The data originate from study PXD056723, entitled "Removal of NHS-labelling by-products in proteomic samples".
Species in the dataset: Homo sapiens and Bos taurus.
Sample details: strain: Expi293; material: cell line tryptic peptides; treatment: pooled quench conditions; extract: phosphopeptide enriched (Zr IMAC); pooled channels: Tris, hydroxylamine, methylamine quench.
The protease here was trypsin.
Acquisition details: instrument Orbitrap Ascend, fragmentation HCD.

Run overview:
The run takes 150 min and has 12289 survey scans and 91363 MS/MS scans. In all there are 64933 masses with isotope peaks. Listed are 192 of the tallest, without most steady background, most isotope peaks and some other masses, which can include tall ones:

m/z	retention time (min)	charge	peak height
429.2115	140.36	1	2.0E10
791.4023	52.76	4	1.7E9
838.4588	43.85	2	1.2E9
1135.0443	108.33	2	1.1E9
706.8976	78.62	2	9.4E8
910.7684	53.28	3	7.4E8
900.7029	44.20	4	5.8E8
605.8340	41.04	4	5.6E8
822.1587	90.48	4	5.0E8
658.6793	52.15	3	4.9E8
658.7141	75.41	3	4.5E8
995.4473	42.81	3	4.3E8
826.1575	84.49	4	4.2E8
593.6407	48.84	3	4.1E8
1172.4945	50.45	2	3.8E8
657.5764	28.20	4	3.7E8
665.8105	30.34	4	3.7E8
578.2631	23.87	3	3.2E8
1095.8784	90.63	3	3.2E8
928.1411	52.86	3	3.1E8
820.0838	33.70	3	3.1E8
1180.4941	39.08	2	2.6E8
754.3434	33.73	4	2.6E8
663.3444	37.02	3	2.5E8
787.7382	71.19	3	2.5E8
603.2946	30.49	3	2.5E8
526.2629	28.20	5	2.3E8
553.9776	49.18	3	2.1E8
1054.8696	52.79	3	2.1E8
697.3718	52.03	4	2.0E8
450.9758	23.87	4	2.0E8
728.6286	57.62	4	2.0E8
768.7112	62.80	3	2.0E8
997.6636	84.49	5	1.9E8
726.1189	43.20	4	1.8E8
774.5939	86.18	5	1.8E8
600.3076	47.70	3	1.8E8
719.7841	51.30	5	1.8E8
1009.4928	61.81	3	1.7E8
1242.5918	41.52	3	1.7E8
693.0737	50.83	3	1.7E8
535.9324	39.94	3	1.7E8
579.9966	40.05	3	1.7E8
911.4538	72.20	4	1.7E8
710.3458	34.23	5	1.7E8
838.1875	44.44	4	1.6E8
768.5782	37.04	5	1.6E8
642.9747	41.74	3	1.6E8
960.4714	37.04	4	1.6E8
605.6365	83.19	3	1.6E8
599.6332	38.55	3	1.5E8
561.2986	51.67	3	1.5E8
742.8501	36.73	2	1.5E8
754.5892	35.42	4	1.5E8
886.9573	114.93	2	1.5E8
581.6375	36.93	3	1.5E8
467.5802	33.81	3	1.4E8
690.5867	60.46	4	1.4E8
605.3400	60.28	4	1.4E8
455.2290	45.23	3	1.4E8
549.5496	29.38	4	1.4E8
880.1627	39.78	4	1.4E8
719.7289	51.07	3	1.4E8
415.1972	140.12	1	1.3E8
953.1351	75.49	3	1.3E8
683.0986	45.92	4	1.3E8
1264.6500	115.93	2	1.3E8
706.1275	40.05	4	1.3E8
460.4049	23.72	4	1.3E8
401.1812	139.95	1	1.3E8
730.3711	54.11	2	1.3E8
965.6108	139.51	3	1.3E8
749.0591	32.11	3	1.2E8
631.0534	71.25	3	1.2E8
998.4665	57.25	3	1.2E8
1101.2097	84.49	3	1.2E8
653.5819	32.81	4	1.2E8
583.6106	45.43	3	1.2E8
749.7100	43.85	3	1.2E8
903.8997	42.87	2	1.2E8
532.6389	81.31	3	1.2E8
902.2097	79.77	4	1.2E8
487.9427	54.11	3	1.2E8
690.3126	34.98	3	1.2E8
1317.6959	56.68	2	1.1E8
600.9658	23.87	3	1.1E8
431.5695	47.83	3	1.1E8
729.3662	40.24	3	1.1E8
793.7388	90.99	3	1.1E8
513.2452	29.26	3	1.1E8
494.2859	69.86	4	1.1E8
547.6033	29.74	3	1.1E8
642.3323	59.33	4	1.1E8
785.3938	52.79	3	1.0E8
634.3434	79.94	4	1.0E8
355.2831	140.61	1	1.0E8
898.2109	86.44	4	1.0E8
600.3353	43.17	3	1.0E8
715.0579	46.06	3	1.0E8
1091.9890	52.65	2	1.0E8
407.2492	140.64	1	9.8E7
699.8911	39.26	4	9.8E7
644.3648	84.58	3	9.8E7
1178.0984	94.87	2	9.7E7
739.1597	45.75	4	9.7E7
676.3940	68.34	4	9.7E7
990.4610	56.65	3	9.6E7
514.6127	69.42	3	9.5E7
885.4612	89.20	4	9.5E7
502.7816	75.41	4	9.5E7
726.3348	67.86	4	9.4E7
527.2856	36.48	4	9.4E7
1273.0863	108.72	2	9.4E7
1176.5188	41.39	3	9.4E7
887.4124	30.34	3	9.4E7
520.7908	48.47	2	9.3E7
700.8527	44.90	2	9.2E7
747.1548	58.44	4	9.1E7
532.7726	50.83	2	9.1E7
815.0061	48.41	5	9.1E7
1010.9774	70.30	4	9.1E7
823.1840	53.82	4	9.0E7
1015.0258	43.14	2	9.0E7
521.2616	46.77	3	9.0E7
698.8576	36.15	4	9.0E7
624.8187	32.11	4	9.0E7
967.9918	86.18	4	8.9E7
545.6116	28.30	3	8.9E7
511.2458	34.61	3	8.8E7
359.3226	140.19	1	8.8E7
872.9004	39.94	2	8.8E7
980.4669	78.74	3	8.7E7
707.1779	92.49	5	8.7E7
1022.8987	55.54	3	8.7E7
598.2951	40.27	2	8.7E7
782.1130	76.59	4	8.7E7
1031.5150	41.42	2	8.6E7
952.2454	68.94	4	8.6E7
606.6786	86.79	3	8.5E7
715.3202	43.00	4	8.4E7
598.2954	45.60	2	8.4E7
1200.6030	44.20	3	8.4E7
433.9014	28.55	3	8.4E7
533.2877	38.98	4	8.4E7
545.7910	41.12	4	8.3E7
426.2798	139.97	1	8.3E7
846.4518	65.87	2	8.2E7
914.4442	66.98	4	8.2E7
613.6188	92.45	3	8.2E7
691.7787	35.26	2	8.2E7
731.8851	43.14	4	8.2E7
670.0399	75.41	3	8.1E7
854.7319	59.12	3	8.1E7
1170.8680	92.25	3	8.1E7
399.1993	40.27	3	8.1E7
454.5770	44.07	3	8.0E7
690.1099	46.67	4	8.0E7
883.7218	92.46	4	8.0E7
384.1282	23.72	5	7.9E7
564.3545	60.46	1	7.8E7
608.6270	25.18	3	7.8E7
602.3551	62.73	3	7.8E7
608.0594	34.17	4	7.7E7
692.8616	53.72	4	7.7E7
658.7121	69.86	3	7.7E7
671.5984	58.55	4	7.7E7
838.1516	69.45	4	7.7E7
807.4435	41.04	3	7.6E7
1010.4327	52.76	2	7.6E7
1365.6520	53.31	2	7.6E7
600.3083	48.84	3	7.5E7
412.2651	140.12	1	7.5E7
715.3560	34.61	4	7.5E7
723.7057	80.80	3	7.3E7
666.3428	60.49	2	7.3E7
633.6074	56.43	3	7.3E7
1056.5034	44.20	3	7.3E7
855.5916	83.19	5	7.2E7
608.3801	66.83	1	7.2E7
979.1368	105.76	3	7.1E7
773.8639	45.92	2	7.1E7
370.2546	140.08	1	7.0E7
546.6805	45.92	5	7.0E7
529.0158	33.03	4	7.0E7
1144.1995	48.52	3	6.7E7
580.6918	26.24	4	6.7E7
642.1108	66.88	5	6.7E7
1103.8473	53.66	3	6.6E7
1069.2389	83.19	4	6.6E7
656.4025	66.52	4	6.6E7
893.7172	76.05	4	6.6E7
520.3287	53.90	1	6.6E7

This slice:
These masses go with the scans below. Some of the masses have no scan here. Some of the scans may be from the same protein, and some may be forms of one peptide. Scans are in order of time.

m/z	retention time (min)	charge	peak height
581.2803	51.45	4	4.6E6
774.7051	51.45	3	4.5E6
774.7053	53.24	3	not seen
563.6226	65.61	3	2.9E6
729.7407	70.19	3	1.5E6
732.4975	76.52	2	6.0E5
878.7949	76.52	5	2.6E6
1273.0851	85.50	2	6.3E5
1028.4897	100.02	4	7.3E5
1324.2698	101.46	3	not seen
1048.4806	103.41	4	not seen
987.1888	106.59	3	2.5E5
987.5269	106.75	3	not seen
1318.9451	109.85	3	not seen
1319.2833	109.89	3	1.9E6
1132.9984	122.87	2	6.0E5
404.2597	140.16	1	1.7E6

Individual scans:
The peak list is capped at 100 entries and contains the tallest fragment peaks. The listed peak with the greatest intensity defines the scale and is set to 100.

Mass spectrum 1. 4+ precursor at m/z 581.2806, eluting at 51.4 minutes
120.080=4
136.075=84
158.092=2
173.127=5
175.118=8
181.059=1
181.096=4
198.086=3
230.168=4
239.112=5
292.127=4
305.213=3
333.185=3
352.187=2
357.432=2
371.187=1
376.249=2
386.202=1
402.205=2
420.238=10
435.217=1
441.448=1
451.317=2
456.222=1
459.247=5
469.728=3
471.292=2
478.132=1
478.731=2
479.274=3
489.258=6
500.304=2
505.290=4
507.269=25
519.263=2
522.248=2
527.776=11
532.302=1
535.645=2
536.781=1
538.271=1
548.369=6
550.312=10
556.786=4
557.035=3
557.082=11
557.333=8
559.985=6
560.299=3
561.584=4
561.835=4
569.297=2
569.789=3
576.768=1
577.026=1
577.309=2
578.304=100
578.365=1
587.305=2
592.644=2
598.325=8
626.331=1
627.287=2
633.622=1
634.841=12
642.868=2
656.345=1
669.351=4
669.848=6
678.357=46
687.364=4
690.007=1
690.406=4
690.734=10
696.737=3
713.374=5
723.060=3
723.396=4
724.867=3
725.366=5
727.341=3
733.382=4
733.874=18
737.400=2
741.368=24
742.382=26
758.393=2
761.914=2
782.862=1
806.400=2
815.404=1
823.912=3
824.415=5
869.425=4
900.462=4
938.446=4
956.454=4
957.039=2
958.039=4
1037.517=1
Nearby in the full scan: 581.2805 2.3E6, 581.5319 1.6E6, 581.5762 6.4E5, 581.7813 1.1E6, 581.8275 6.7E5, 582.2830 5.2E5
Identified fragments: {"b3": 578.304, "immonium Y": 136.075, "y12-H3PO4(2+)": 678.357, "y13-H3PO4(2+)": 742.382, "b2": 507.269, "b4": 741.368, "y11-H3PO4(2+)": 634.841, "y9-H3PO4(2+)": 527.776, "a3": 550.312, "b1": 420.238, "y6-H3PO4": 598.325, "y1": 175.118, "b2-H2O": 489.258, "y8-H3PO4(2+)": 459.247, "a4": 713.374, "y14-H3PO4(2+) isotope": 824.415, "int TH": 239.112, "b6-H2O": 938.446, "p-H3PO4(4+)": 556.786, "int YQ": 292.127, "b6": 956.454, "b5": 869.425, "b3-H2O": 560.299, "y14-H3PO4(2+)": 823.912, "tag ion": 305.213, "y3": 333.185, "a2": 479.274, "y12(2+)": 727.341, "p-H3PO4(4+) isotope": 557.035, "y10(2+)": 627.287, "y1-NH3": 158.092, "y4-H3PO4": 402.205, "y13-NH3(2+)": 782.862, "p-NH3(4+)": 577.026, "y9(2+)": 576.768, "y11(3+)": 456.222}
Likeliest peptide: (tmtpro)-DSAYQSITHYRPVS(ph)ASR - 0.95
Source protein: Emerin (EMD, P50402)

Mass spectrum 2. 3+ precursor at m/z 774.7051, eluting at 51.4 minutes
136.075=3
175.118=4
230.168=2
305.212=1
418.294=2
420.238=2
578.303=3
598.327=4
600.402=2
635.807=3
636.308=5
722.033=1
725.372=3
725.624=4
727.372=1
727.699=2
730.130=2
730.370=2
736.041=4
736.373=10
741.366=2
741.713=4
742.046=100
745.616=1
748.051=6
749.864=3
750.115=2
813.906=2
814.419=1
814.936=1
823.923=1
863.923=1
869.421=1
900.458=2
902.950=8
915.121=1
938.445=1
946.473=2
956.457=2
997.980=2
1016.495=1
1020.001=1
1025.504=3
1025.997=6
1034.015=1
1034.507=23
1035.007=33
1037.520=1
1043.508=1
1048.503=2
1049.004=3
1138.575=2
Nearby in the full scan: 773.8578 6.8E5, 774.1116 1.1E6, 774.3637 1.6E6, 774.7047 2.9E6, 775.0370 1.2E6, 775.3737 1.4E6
The same neutral mass as scan 1, in a different charge state and at about the same time. Shared peaks include that scan's b1, b3, b4, b5, b6 and y1.
Identified fragments: {"p-H3PO4(3+)": 742.046, "y16-H3PO4(2+)": 902.950, "b16-H3PO4(2+) isotope": 1025.997, "y6-H3PO4": 598.327, "y1": 175.118, "b3": 578.303, "b16-H3PO4(2+)": 1025.504, "immonium Y": 136.075, "b1": 420.238, "b4": 741.366, "b6": 956.457, "b11(2+)": 813.906, "b14-H3PO4(2+)": 946.473, "tag ion": 305.212, "b6-H2O": 938.445, "y14-H3PO4(2+)": 823.923, "b5": 869.421}
Likeliest peptide: (tmtpro)-DSAYQSITHYRPVS(ph)ASR - 0.80 / (tmtpro)-DSAYQSITHYRPVSAS(ph)R - 0.15
Source protein: Emerin (EMD, P50402)

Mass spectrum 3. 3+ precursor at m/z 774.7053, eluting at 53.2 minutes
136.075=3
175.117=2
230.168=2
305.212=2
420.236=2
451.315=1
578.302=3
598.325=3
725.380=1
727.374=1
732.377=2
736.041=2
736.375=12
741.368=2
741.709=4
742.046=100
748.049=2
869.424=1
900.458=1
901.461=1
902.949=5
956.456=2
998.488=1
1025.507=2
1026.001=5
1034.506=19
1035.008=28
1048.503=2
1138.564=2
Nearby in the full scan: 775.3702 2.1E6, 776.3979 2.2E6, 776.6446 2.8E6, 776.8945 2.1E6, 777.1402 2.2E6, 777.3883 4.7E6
Identified fragments: {"p-H3PO4(3+)": 742.046, "b16-H3PO4(2+) isotope": 1026.001, "y16-H3PO4(2+)": 902.949, "immonium Y": 136.075, "b3": 578.302, "y6-H3PO4": 598.325, "y1": 175.117, "b16-H3PO4(2+)": 1025.507, "b4": 741.368, "tag ion": 305.212, "b1": 420.236, "b6": 956.456, "b5": 869.424}
Likeliest peptide: (tmtpro)-DSAYQSITHYRPVS(ph)ASR - 0.45 / (tmtpro)-DSAYQSITHYRPVSAS(ph)R - 0.40
Source protein: Emerin (EMD, P50402)

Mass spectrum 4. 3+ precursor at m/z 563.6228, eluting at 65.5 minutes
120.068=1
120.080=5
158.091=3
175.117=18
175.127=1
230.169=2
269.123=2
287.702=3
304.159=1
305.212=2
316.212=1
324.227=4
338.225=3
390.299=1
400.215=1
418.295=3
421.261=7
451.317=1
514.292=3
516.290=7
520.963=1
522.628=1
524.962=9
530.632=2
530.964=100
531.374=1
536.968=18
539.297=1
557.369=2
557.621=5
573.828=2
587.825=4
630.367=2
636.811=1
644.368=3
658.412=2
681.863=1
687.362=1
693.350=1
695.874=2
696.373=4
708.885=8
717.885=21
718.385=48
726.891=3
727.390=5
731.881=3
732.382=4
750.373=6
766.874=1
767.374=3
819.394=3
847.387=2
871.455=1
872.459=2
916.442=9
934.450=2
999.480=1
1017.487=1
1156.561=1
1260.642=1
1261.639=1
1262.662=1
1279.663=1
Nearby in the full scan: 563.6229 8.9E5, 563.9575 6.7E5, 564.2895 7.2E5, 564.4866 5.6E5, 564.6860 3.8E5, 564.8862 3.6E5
Identified fragments: {"p-H3PO4(3+)": 530.964, "y1": 175.117, "y8-H3PO4": 916.442, "b10-H3PO4(2+)": 708.885, "b5-H3PO4(2+)": 421.261, "y6": 750.373, "p-H2O(3+)": 557.621, "immonium F": 120.080, "b8-H3PO4(2+)": 587.825, "b7-H3PO4(2+)": 514.292, "b9-H3PO4(2+)": 644.368, "b2(2+)": 287.702, "y7-H3PO4": 819.394, "y1-NH3": 158.091, "b3(2+)": 338.225, "b1": 418.295, "b2-NH3": 557.369, "b3-NH3": 658.412, "tag ion": 305.212, "y9-H3PO4": 1017.487, "a1": 390.299, "y5": 693.350, "b8(2+)": 636.811, "y3-NH3": 400.215, "y2": 304.159}
Likeliest peptide: (tmtpro)-IRTPS(ph)GEFLER - 0.95
Source protein: FAS-associated factor 1 (FAF1, Q9UNN5)

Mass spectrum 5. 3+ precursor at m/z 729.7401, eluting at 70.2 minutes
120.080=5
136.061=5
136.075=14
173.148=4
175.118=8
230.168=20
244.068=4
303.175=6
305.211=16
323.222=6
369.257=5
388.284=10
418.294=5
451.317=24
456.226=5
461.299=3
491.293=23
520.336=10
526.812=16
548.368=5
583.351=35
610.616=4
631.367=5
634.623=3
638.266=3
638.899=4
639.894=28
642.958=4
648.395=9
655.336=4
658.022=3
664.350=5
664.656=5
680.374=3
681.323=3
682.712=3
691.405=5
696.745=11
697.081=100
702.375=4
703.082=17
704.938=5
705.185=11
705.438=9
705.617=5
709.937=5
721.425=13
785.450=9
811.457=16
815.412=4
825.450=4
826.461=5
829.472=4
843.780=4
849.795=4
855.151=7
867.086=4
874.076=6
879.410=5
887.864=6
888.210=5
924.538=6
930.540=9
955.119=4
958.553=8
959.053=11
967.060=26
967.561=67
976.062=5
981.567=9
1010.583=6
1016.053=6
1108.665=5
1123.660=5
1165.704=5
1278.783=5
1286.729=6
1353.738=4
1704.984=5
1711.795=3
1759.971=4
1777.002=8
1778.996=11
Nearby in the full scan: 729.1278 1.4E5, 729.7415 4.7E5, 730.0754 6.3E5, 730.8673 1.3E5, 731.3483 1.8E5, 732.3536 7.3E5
Identified fragments: {"p-H3PO4(3+)": 697.081, "b5(2+)": 583.351, "b6(2+)": 639.894, "y1": 451.317, "b3(2+)": 491.293, "tag ion": 305.211, "b4(2+)": 526.812, "y4-H3PO4": 811.457, "immonium Y": 136.075, "b7(2+)": 721.425, "y2-H3PO4": 520.336, "b3": 981.567, "y3-H3PO4": 648.395, "b8(2+)": 785.450, "y5-H3PO4": 924.538, "b5": 1165.704, "b6": 1278.783, "y7-H3PO4": 1108.665, "b1(2+)": 369.257}
Likeliest peptide: (tmtpro)-K(tmtpro)EDALLYQS(ph)K(tmtpro) - 0.99
Source protein: Emerin (EMD, P50402)

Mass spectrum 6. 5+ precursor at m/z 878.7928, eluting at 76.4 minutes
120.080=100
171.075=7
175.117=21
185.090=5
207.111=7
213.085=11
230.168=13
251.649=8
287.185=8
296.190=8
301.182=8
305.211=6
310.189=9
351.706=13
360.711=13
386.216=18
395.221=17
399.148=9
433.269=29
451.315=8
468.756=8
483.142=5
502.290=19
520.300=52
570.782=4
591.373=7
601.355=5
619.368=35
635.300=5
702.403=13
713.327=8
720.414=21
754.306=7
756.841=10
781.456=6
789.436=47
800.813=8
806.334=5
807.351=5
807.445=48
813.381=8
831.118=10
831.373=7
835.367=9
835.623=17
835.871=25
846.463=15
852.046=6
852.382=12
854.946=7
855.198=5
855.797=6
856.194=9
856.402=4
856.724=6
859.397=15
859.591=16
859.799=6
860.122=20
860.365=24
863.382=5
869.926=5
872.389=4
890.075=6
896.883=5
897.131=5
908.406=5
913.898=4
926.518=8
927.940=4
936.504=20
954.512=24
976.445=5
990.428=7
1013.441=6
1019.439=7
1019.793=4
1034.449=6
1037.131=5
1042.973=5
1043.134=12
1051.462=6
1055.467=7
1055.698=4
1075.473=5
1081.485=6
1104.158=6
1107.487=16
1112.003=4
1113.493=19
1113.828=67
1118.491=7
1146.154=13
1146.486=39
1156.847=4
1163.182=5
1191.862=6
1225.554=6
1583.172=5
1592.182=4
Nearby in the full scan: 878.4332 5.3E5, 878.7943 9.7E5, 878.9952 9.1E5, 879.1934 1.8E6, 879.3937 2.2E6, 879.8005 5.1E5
Identified fragments: {"immonium F": 120.080, "b2": 520.300, "b5": 807.445, "b5-H2O": 789.436, "y26(3+) isotope": 1146.486, "b3": 619.368, "b1": 433.269, "b6": 954.512, "b4": 720.414, "y1": 175.117, "b6-H2O": 936.504, "b2-H2O": 502.290, "b4-H2O": 702.403, "y26(3+)": 1146.154, "b20(3+) isotope": 852.382, "int PD": 213.085, "y10-H3PO4(2+)": 756.841, "int PDAD": 399.148, "a6": 926.518, "y9-H3PO4(2+)": 713.327, "y11-H3PO4(2+)": 813.381, "a3": 591.373, "y22(3+)": 1013.441, "b20(3+)": 852.046, "tag ion": 305.211, "y24(3+)": 1075.473, "y7(2+)": 635.300, "y12-H3PO4(2+)": 869.926, "b3-H2O": 601.355, "int HDDD": 483.142, "int PD-CO": 185.090, "y6(2+)": 570.782}
Likeliest peptide: (tmtpro)-QSVTSFPDADAFHHQVHDDDLLSSS(ph)EEEC(cam)K(tmtpro)DR - 0.50 / (tmtpro)-QSVTSFPDADAFHHQVHDDDLLSS(ph)SEEEC(cam)K(tmtpro)DR - 0.40 / (tmtpro)-QSVTSFPDADAFHHQVHDDDLLS(ph)SSEEEC(cam)K(tmtpro)DR - 0.10
Source protein: Emerin (EMD, P50402)

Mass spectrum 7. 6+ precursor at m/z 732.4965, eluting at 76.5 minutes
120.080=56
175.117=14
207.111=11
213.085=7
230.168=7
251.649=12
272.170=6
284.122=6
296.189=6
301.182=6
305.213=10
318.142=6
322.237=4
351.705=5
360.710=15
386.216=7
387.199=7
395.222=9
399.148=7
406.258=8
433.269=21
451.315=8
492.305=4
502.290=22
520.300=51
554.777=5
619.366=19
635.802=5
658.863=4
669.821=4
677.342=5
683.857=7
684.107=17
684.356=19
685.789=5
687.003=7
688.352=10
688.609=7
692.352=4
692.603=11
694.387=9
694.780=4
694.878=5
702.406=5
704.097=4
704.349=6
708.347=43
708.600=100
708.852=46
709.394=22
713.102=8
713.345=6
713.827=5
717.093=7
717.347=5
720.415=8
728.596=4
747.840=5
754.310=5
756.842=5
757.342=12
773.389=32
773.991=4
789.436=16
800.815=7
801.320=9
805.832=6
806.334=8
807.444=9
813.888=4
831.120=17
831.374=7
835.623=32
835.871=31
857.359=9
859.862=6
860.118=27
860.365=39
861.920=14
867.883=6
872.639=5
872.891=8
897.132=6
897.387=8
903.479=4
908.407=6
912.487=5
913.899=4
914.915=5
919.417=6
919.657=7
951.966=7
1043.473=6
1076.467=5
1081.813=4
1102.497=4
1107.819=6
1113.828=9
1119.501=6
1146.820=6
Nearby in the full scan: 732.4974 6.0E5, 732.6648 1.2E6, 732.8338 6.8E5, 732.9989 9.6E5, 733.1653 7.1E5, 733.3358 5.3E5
Identified fragments: {"immonium F": 120.080, "b2": 520.300, "b2-H2O": 502.290, "b1": 433.269, "b3": 619.366, "b5-H2O": 789.436, "y1": 175.117, "tag ion": 305.213, "b5": 807.444, "y10(2+) isotope": 806.334, "b4": 720.415, "int PDAD": 399.148, "y10(2+)": 805.832, "int PDA": 284.122, "y10-H3PO4(2+)": 756.842, "b4-H2O": 702.406, "a2": 492.305}
Likeliest peptide: (tmtpro)-QSVTSFPDADAFHHQVHDDDLLSSS(ph)EEEC(cam)K(tmtpro)DR - 0.30 / (tmtpro)-QSVTSFPDADAFHHQVHDDDLLS(ph)SSEEEC(cam)K(tmtpro)DR - 0.25 / (tmtpro)-QSVTSFPDADAFHHQVHDDDLLSS(ph)SEEEC(cam)K(tmtpro)DR - 0.20 / (tmtpro)-QSVTS(ph)FPDADAFHHQVHDDDLLSSSEEEC(cam)K(tmtpro)DR - 0.15
Source protein: Emerin (EMD, P50402)

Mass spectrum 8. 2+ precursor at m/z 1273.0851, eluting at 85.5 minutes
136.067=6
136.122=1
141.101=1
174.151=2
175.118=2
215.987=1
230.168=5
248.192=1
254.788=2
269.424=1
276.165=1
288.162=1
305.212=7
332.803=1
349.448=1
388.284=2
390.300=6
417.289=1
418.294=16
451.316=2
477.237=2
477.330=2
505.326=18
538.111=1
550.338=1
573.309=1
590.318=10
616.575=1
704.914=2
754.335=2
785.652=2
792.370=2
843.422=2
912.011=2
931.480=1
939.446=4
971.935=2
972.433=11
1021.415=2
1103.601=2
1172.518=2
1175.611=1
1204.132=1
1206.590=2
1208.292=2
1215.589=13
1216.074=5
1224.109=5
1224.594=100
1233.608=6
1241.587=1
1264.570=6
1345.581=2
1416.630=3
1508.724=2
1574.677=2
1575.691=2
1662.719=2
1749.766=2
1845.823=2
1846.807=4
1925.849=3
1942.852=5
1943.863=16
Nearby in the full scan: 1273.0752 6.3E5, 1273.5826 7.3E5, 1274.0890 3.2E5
Identified fragments: {"b2": 505.326, "b1": 418.294, "y5": 590.318, "tag ion": 305.212, "p-NH3(2+)": 1264.570, "a1": 390.300, "p-H3PO4(2+)": 1224.109, "y19-H3PO4": 1942.852, "y8": 939.446, "y13-H3PO4": 1416.630, "y1": 175.118, "y12-H3PO4": 1345.581, "y18-H3PO4": 1845.823, "y19-H3PO4(2+)": 971.935, "y7": 792.370, "a2": 477.330, "y15-H3PO4 isotope": 1575.691, "y10-NH3": 1172.518, "y4": 477.237, "b13-H3PO4": 1508.724, "y15-H3PO4": 1574.677, "y2": 276.165}
Likeliest peptide: (tmtpro)-LSPPSSSAAS(ph)SYSFSDLNSTR - 0.40 / (tmtpro)-LSPPSSSAASS(ph)YSFSDLNSTR - 0.35 / (tmtpro)-LSPPSSSAASSYS(ph)FSDLNSTR - 0.20
Source protein: Emerin (EMD, P50402)

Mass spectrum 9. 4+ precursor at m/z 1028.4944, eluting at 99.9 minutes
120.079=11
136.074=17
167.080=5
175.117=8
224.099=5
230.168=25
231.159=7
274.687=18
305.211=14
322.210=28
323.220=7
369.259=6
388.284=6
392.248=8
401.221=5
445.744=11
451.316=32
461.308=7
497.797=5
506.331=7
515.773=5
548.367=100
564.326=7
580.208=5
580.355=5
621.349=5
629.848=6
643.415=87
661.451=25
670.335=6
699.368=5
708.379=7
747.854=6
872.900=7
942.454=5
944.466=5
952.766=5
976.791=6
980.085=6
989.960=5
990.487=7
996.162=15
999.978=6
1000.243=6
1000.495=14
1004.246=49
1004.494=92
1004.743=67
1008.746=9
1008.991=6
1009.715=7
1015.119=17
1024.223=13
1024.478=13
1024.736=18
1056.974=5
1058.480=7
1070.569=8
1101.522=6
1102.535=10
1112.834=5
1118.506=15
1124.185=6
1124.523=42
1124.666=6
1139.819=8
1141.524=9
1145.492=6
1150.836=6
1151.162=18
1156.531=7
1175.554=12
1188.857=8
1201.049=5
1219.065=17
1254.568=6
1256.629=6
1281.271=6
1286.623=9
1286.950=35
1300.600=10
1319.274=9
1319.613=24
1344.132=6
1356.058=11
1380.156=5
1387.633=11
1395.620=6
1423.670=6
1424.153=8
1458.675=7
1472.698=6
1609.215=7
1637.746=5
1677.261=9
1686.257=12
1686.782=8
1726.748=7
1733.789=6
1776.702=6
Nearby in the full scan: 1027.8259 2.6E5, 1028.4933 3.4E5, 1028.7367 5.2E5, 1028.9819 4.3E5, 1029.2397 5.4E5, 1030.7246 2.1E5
Identified fragments: {"y2": 548.367, "b3-H3PO4": 643.415, "y1": 451.316, "b3-H3PO4(2+)": 322.210, "y3": 661.451, "p-NH3(4+) 2nd isotope": 1024.736, "b29(3+) isotope": 1151.162, "y2(2+)": 274.687, "immonium Y": 136.074, "y15(2+)": 1000.495, "tag ion": 305.211, "p-NH3(4+) isotope": 1024.478, "p-NH3(4+)": 1024.223, "immonium F": 120.079, "y29-NH3(2+)": 1677.261, "y6": 1070.569, "b1": 461.308, "b1(2+)": 231.159, "b14-H2O(2+)": 872.900, "y29(3+)": 1124.185, "b29(3+)": 1150.836, "b12-H2O(2+)": 747.854, "y8": 1256.629, "y17(2+)": 1101.522, "b16-H2O(2+)": 989.960}
Likeliest peptide: (tmtpro)-RLS(ph)PPSSSAASSYSFSDLNSTRGDADMYDLPK(tmtpro) - 0.80
Source protein: Emerin (EMD, P50402), if the peptide is right

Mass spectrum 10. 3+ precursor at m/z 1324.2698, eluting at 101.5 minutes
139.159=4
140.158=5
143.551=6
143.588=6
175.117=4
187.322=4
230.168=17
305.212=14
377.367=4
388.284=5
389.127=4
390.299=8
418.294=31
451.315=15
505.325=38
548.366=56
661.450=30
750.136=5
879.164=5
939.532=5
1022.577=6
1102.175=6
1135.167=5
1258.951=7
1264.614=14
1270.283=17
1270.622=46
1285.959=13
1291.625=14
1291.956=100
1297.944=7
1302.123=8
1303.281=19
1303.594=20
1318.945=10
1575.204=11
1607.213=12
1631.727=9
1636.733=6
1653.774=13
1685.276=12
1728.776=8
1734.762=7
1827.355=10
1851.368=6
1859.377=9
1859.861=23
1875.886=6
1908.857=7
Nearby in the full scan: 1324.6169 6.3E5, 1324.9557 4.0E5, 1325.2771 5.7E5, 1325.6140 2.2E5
Identified fragments: {"y2": 548.366, "b2": 505.325, "b1": 418.294, "y3": 661.450, "y1": 451.315, "p-H3PO4(3+)": 1291.625, "tag ion": 305.212, "a1": 390.299, "y6-CH4SO": 1022.577, "y5": 939.532}
Likeliest peptide: (tmtpro)-LSPPS(ph)SSAASSYSFSDLNSTRGDADM(ox)YDLPK(tmtpro) - 0.25 / (tmtpro)-LSPPSS(ph)SAASSYSFSDLNSTRGDADM(ox)YDLPK(tmtpro) - 0.25 / (tmtpro)-LSPPSSS(ph)AASSYSFSDLNSTRGDADM(ox)YDLPK(tmtpro) - 0.15 / (tmtpro)-LSPPSSSAASSYSFSDLNS(ph)TRGDADM(ox)YDLPK(tmtpro) - 0.05
Source protein: Emerin (EMD, P50402), if the peptide is right

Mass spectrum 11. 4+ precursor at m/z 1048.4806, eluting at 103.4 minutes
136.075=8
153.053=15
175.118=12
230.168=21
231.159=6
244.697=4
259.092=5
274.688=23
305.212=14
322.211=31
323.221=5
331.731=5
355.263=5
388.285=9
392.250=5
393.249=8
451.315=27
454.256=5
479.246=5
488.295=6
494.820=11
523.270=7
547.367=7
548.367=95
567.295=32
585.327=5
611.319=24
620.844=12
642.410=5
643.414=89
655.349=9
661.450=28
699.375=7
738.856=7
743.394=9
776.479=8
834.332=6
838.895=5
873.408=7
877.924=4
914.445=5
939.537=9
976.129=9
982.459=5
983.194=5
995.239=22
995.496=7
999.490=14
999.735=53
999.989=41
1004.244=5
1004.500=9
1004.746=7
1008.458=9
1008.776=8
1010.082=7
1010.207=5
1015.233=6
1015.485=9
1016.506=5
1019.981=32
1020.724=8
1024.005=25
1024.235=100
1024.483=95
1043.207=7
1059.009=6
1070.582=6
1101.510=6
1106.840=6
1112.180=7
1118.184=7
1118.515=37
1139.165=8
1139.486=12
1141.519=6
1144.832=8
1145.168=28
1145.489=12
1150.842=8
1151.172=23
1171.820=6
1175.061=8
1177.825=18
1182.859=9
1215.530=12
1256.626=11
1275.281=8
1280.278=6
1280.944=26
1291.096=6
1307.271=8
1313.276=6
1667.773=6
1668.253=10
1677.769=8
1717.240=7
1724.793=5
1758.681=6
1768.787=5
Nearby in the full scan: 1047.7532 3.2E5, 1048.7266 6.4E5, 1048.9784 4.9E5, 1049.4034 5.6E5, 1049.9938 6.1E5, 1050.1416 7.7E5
Identified fragments: {"y2": 548.367, "b3-H3PO4": 643.414, "b3-H3PO4(2+)": 322.211, "y3": 661.450, "y1": 451.315, "y2(2+)": 274.688, "y29(3+) isotope": 1151.172, "tag ion": 305.212, "b10-H3PO4(2+)": 620.844, "y5": 939.537, "immonium Y": 136.075, "y4": 776.479, "y29(3+)": 1150.842, "y18(2+)": 1175.061, "y29-NH3(2+)": 1717.240, "y6": 1070.582, "b1(2+)": 231.159, "y20-H3PO4(2+)": 1291.096, "b9-H3PO4(2+)": 585.327, "y13-H2O(2+)": 877.924}
Likeliest peptide: (tmtpro)-RLS(ph)PPSSSAASSYS(ph)FSDLNSTRGDADMYDLPK(tmtpro) - 0.25 / (tmtpro)-RLS(ph)PPSSSAAS(ph)SYSFSDLNSTRGDADMYDLPK(tmtpro) - 0.15 / (tmtpro)-RLS(ph)PPSSSAASS(ph)YSFSDLNSTRGDADMYDLPK(tmtpro) - 0.15 / (tmtpro)-RLS(ph)PPSSSAASSYSFSDLNS(ph)TRGDADMYDLPK(tmtpro) - 0.10
Source protein: Emerin (EMD, P50402), if the peptide is right

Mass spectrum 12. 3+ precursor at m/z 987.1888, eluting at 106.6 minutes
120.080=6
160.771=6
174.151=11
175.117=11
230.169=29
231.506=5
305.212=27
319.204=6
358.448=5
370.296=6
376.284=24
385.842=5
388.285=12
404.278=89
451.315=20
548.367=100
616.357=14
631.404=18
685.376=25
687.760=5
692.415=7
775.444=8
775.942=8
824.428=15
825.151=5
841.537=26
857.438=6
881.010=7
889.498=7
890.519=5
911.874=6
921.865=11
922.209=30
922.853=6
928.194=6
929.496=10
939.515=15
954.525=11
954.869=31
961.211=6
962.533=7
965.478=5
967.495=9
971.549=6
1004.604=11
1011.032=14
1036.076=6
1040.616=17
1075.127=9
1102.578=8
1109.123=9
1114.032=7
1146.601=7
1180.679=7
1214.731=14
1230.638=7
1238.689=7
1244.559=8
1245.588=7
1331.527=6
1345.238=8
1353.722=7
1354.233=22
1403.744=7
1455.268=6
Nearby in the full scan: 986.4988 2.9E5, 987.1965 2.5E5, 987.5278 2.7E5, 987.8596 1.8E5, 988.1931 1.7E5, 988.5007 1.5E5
Identified fragments: {"y2": 548.367, "b1": 404.278, "tag ion": 305.212, "y5-H3PO4": 841.537, "b4-H3PO4": 685.376, "a1": 376.284, "y1": 451.315, "y3-H3PO4": 631.404, "b9(2+)": 824.428, "y5": 939.515, "b12(2+)": 1011.032, "y8-H3PO4": 1214.731, "b3": 616.357, "p-H3PO4(3+)": 954.525, "y6-H3PO4": 1004.604, "b11(2+)": 929.496, "b9-H3PO4(2+) isotope": 775.942, "b9-H3PO4(2+)": 775.444, "y6": 1102.578}
Likeliest peptide: (tmtpro)-VPDS(ph)PATK(tmtpro)YPIYPLT(ph)PK(tmtpro) - 0.90
Source protein: DNA polymerase zeta catalytic subunit (REV3L, O60673)

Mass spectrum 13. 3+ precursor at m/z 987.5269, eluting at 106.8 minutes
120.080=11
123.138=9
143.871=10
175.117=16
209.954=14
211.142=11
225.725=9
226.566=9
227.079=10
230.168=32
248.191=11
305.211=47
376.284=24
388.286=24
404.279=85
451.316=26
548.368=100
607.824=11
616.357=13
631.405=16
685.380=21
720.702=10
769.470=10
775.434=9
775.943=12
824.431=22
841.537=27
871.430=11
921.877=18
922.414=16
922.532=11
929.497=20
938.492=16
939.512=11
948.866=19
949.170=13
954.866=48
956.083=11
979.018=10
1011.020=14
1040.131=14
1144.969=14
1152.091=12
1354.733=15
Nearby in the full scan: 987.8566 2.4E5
Identified fragments: {"y2": 548.368, "b1": 404.279, "tag ion": 305.211, "y5-H3PO4": 841.537, "y1": 451.316, "a1": 376.284, "b9(2+)": 824.431, "b4-H3PO4": 685.380, "b11(2+)": 929.497, "y3-H3PO4": 631.405, "b12(2+)": 1011.020, "b3": 616.357, "y5": 939.512, "y11-H3PO4(2+)": 956.083, "int PI": 211.142, "b9-H3PO4(2+)": 775.434}
Likeliest peptide: (tmtpro)-VPDS(ph)PATK(tmtpro)YPIYPLT(ph)PK(tmtpro) with an M+1 precursor - 0.98
Source protein: DNA polymerase zeta catalytic subunit (REV3L, O60673)

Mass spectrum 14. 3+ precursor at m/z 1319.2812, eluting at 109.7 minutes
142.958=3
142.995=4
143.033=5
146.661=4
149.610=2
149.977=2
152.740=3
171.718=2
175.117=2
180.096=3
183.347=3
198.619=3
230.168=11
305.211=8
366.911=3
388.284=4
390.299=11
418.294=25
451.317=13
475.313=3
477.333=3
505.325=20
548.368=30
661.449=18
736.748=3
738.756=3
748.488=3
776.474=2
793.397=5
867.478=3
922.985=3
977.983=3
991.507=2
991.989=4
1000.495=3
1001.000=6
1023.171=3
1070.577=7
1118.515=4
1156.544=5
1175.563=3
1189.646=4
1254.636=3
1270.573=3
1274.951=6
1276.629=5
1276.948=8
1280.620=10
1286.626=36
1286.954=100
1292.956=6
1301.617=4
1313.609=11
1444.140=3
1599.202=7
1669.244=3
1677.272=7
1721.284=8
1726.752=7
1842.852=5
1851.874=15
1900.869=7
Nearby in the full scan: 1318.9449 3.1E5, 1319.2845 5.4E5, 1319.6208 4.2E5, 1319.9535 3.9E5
Identified fragments: {"p-H3PO4(3+) isotope": 1286.954, "p-H3PO4(3+)": 1286.626, "y2": 548.368, "b1": 418.294, "b2": 505.325, "y3": 661.449, "y1": 451.317, "p-NH3(3+)": 1313.609, "a1": 390.299, "tag ion": 305.211, "y29-H3PO4(2+)": 1677.272, "y6": 1070.577, "b28-H3PO4(2+)": 1599.202, "y15(2+)": 1001.000, "b23-H3PO4(2+)": 1301.617, "y15-H2O(2+)": 991.989, "a2": 477.333, "y18(2+)": 1175.563, "y4": 776.474}
Likeliest peptide: (tmtpro)-LSPPSSSAASS(ph)YSFSDLN(deam)STRGDADMYDLPK(tmtpro) - 0.15 / (tmtpro)-LSPPSSSAASS(ph)YSFSDLNSTRGDADMYDLPK(tmtpro) with an M+1 precursor - 0.15 / (tmtpro)-LSPPSSSAASSYS(ph)FSDLNSTRGDADMYDLPK(tmtpro) with an M+1 precursor - 0.10 / (tmtpro)-LSPPSS(ph)SAASSYSFSDLNSTRGDADMYDLPK(tmtpro) with an M+1 precursor - 0.10
Source protein: Emerin (EMD, P50402), if the peptide is right

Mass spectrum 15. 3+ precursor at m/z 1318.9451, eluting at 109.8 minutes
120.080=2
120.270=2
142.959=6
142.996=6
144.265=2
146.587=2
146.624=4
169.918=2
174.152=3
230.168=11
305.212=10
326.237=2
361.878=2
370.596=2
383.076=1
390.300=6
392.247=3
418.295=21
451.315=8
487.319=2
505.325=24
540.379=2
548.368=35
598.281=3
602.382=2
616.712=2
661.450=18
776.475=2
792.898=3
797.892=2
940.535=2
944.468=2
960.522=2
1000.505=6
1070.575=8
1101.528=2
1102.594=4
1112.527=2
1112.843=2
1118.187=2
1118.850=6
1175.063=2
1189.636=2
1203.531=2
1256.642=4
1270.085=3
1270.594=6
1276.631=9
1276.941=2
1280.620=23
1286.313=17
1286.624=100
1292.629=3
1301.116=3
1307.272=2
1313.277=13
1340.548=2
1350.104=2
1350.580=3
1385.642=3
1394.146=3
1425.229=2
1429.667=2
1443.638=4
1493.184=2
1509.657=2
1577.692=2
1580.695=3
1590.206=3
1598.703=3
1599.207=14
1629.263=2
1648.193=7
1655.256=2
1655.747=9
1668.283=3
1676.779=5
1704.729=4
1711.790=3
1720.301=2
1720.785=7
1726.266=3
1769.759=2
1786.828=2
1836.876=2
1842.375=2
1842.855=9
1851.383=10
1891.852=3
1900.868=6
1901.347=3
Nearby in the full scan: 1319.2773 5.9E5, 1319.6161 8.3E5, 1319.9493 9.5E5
Identified fragments: {"y2": 548.368, "b2": 505.325, "b1": 418.295, "y3": 661.450, "p-NH3(3+)": 1313.277, "tag ion": 305.212, "b29-H3PO4(2+) isotope": 1655.747, "y1": 451.315, "y6": 1070.575, "y15(2+)": 1000.505, "a1": 390.300, "y29-H3PO4(2+)": 1676.779, "y8": 1256.642, "b9": 1102.594, "b25-H3PO4(2+)": 1394.146, "b28-H3PO4(2+)": 1598.703, "b23-H3PO4(2+)": 1301.116, "y11(2+)": 792.898, "b23(2+)": 1350.104, "y18(2+)": 1175.063, "y4": 776.475, "y30-H3PO4(2+)": 1720.301, "b29-H3PO4(2+)": 1655.256, "b7": 960.522, "y17(2+)": 1101.528, "b10": 1189.636, "b3": 602.382, "immonium F": 120.080, "b2-H2O": 487.319}
Likeliest peptide: (tmtpro)-LSPPSSSAASS(ph)YSFSDLNSTRGDADMYDLPK(tmtpro) - 0.55 / (tmtpro)-LSPPSSSAASSYS(ph)FSDLNSTRGDADMYDLPK(tmtpro) - 0.35 / (tmtpro)-LSPPSSSAAS(ph)SYSFSDLNSTRGDADMYDLPK(tmtpro) - 0.10
Source protein: Emerin (EMD, P50402)

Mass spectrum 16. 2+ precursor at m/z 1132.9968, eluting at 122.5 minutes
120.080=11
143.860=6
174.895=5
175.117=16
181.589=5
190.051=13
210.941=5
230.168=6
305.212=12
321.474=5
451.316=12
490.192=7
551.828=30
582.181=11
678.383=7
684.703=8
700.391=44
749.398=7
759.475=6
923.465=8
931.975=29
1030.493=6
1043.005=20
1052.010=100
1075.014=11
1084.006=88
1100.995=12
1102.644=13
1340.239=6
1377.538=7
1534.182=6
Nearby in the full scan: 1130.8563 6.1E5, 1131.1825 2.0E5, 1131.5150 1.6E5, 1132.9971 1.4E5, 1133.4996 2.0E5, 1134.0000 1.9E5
Identified fragments: {"p-H3PO4(2+)": 1084.006, "y12-H3PO4(2+)": 700.391, "y9(2+)": 551.828, "y16-H3PO4(2+)": 931.975, "y1": 175.117, "b1": 190.051, "y9": 1102.644, "p-CH4SO(2+)": 1100.995, "b4": 582.181, "y6": 759.475}
Likeliest peptide: (ac)-M(ox)DNYADLS(ph)DTELTTLLRR - 0.90
Source protein: Emerin (EMD, P50402)

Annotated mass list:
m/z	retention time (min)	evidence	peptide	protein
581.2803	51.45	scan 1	(tmtpro)-DSAYQSITHYRPVS(ph)ASR	EMD
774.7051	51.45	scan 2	(tmtpro)-DSAYQSITHYRPVS(ph)ASR (site uncertain)	EMD
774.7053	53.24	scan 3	(tmtpro)-DSAYQSITHYRPVS(ph)ASR (site uncertain)	EMD
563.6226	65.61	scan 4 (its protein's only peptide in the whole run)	(tmtpro)-IRTPS(ph)GEFLER	FAF1 (rests on one peptide)
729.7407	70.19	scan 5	(tmtpro)-K(tmtpro)EDALLYQS(ph)K(tmtpro)	EMD
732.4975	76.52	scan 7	(tmtpro)-QSVTSFPDADAFHHQVHDDDLLSSS(ph)EEEC(cam)K(tmtpro)DR (site uncertain)	EMD
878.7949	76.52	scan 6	(tmtpro)-QSVTSFPDADAFHHQVHDDDLLSSS(ph)EEEC(cam)K(tmtpro)DR (site uncertain)	EMD
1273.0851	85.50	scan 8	(tmtpro)-LSPPSSSAAS(ph)SYSFSDLNSTR (site uncertain)	EMD
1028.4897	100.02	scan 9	(tmtpro)-RLS(ph)PPSSSAASSYSFSDLNSTRGDADMYDLPK(tmtpro) (uncertain)	EMD, if the peptide is right
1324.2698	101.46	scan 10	(tmtpro)-LSPPS(ph)SSAASSYSFSDLNSTRGDADM(ox)YDLPK(tmtpro) (only a guess)	EMD, if the peptide is right
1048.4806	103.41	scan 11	(tmtpro)-RLS(ph)PPSSSAASSYS(ph)FSDLNSTRGDADMYDLPK(tmtpro) (only a guess)	EMD, if the peptide is right
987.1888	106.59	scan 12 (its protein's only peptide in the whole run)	(tmtpro)-VPDS(ph)PATK(tmtpro)YPIYPLT(ph)PK(tmtpro)	REV3L (rests on one peptide)
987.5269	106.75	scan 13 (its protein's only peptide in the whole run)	(tmtpro)-VPDS(ph)PATK(tmtpro)YPIYPLT(ph)PK(tmtpro) with an M+1 precursor	REV3L (rests on one peptide)
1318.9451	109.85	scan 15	(tmtpro)-LSPPSSSAASS(ph)YSFSDLNSTRGDADMYDLPK(tmtpro) (site uncertain)	EMD
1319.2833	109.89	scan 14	(tmtpro)-LSPPSSSAASS(ph)YSFSDLN(deam)STRGDADMYDLPK(tmtpro) (only a guess)	EMD, if the peptide is right
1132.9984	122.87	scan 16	(ac)-M(ox)DNYADLS(ph)DTELTTLLRR	EMD
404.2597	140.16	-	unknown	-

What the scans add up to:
- Scans 1, 2, 3, 5, 6, 7, 8, 15 and 16: 6 peptides of Emerin (EMD, P50402). These scans cover residues 1-18, 48-88, 119-150 and 158-174 of its 254 residues. Scans 9, 10, 11 and 14 may belong here too.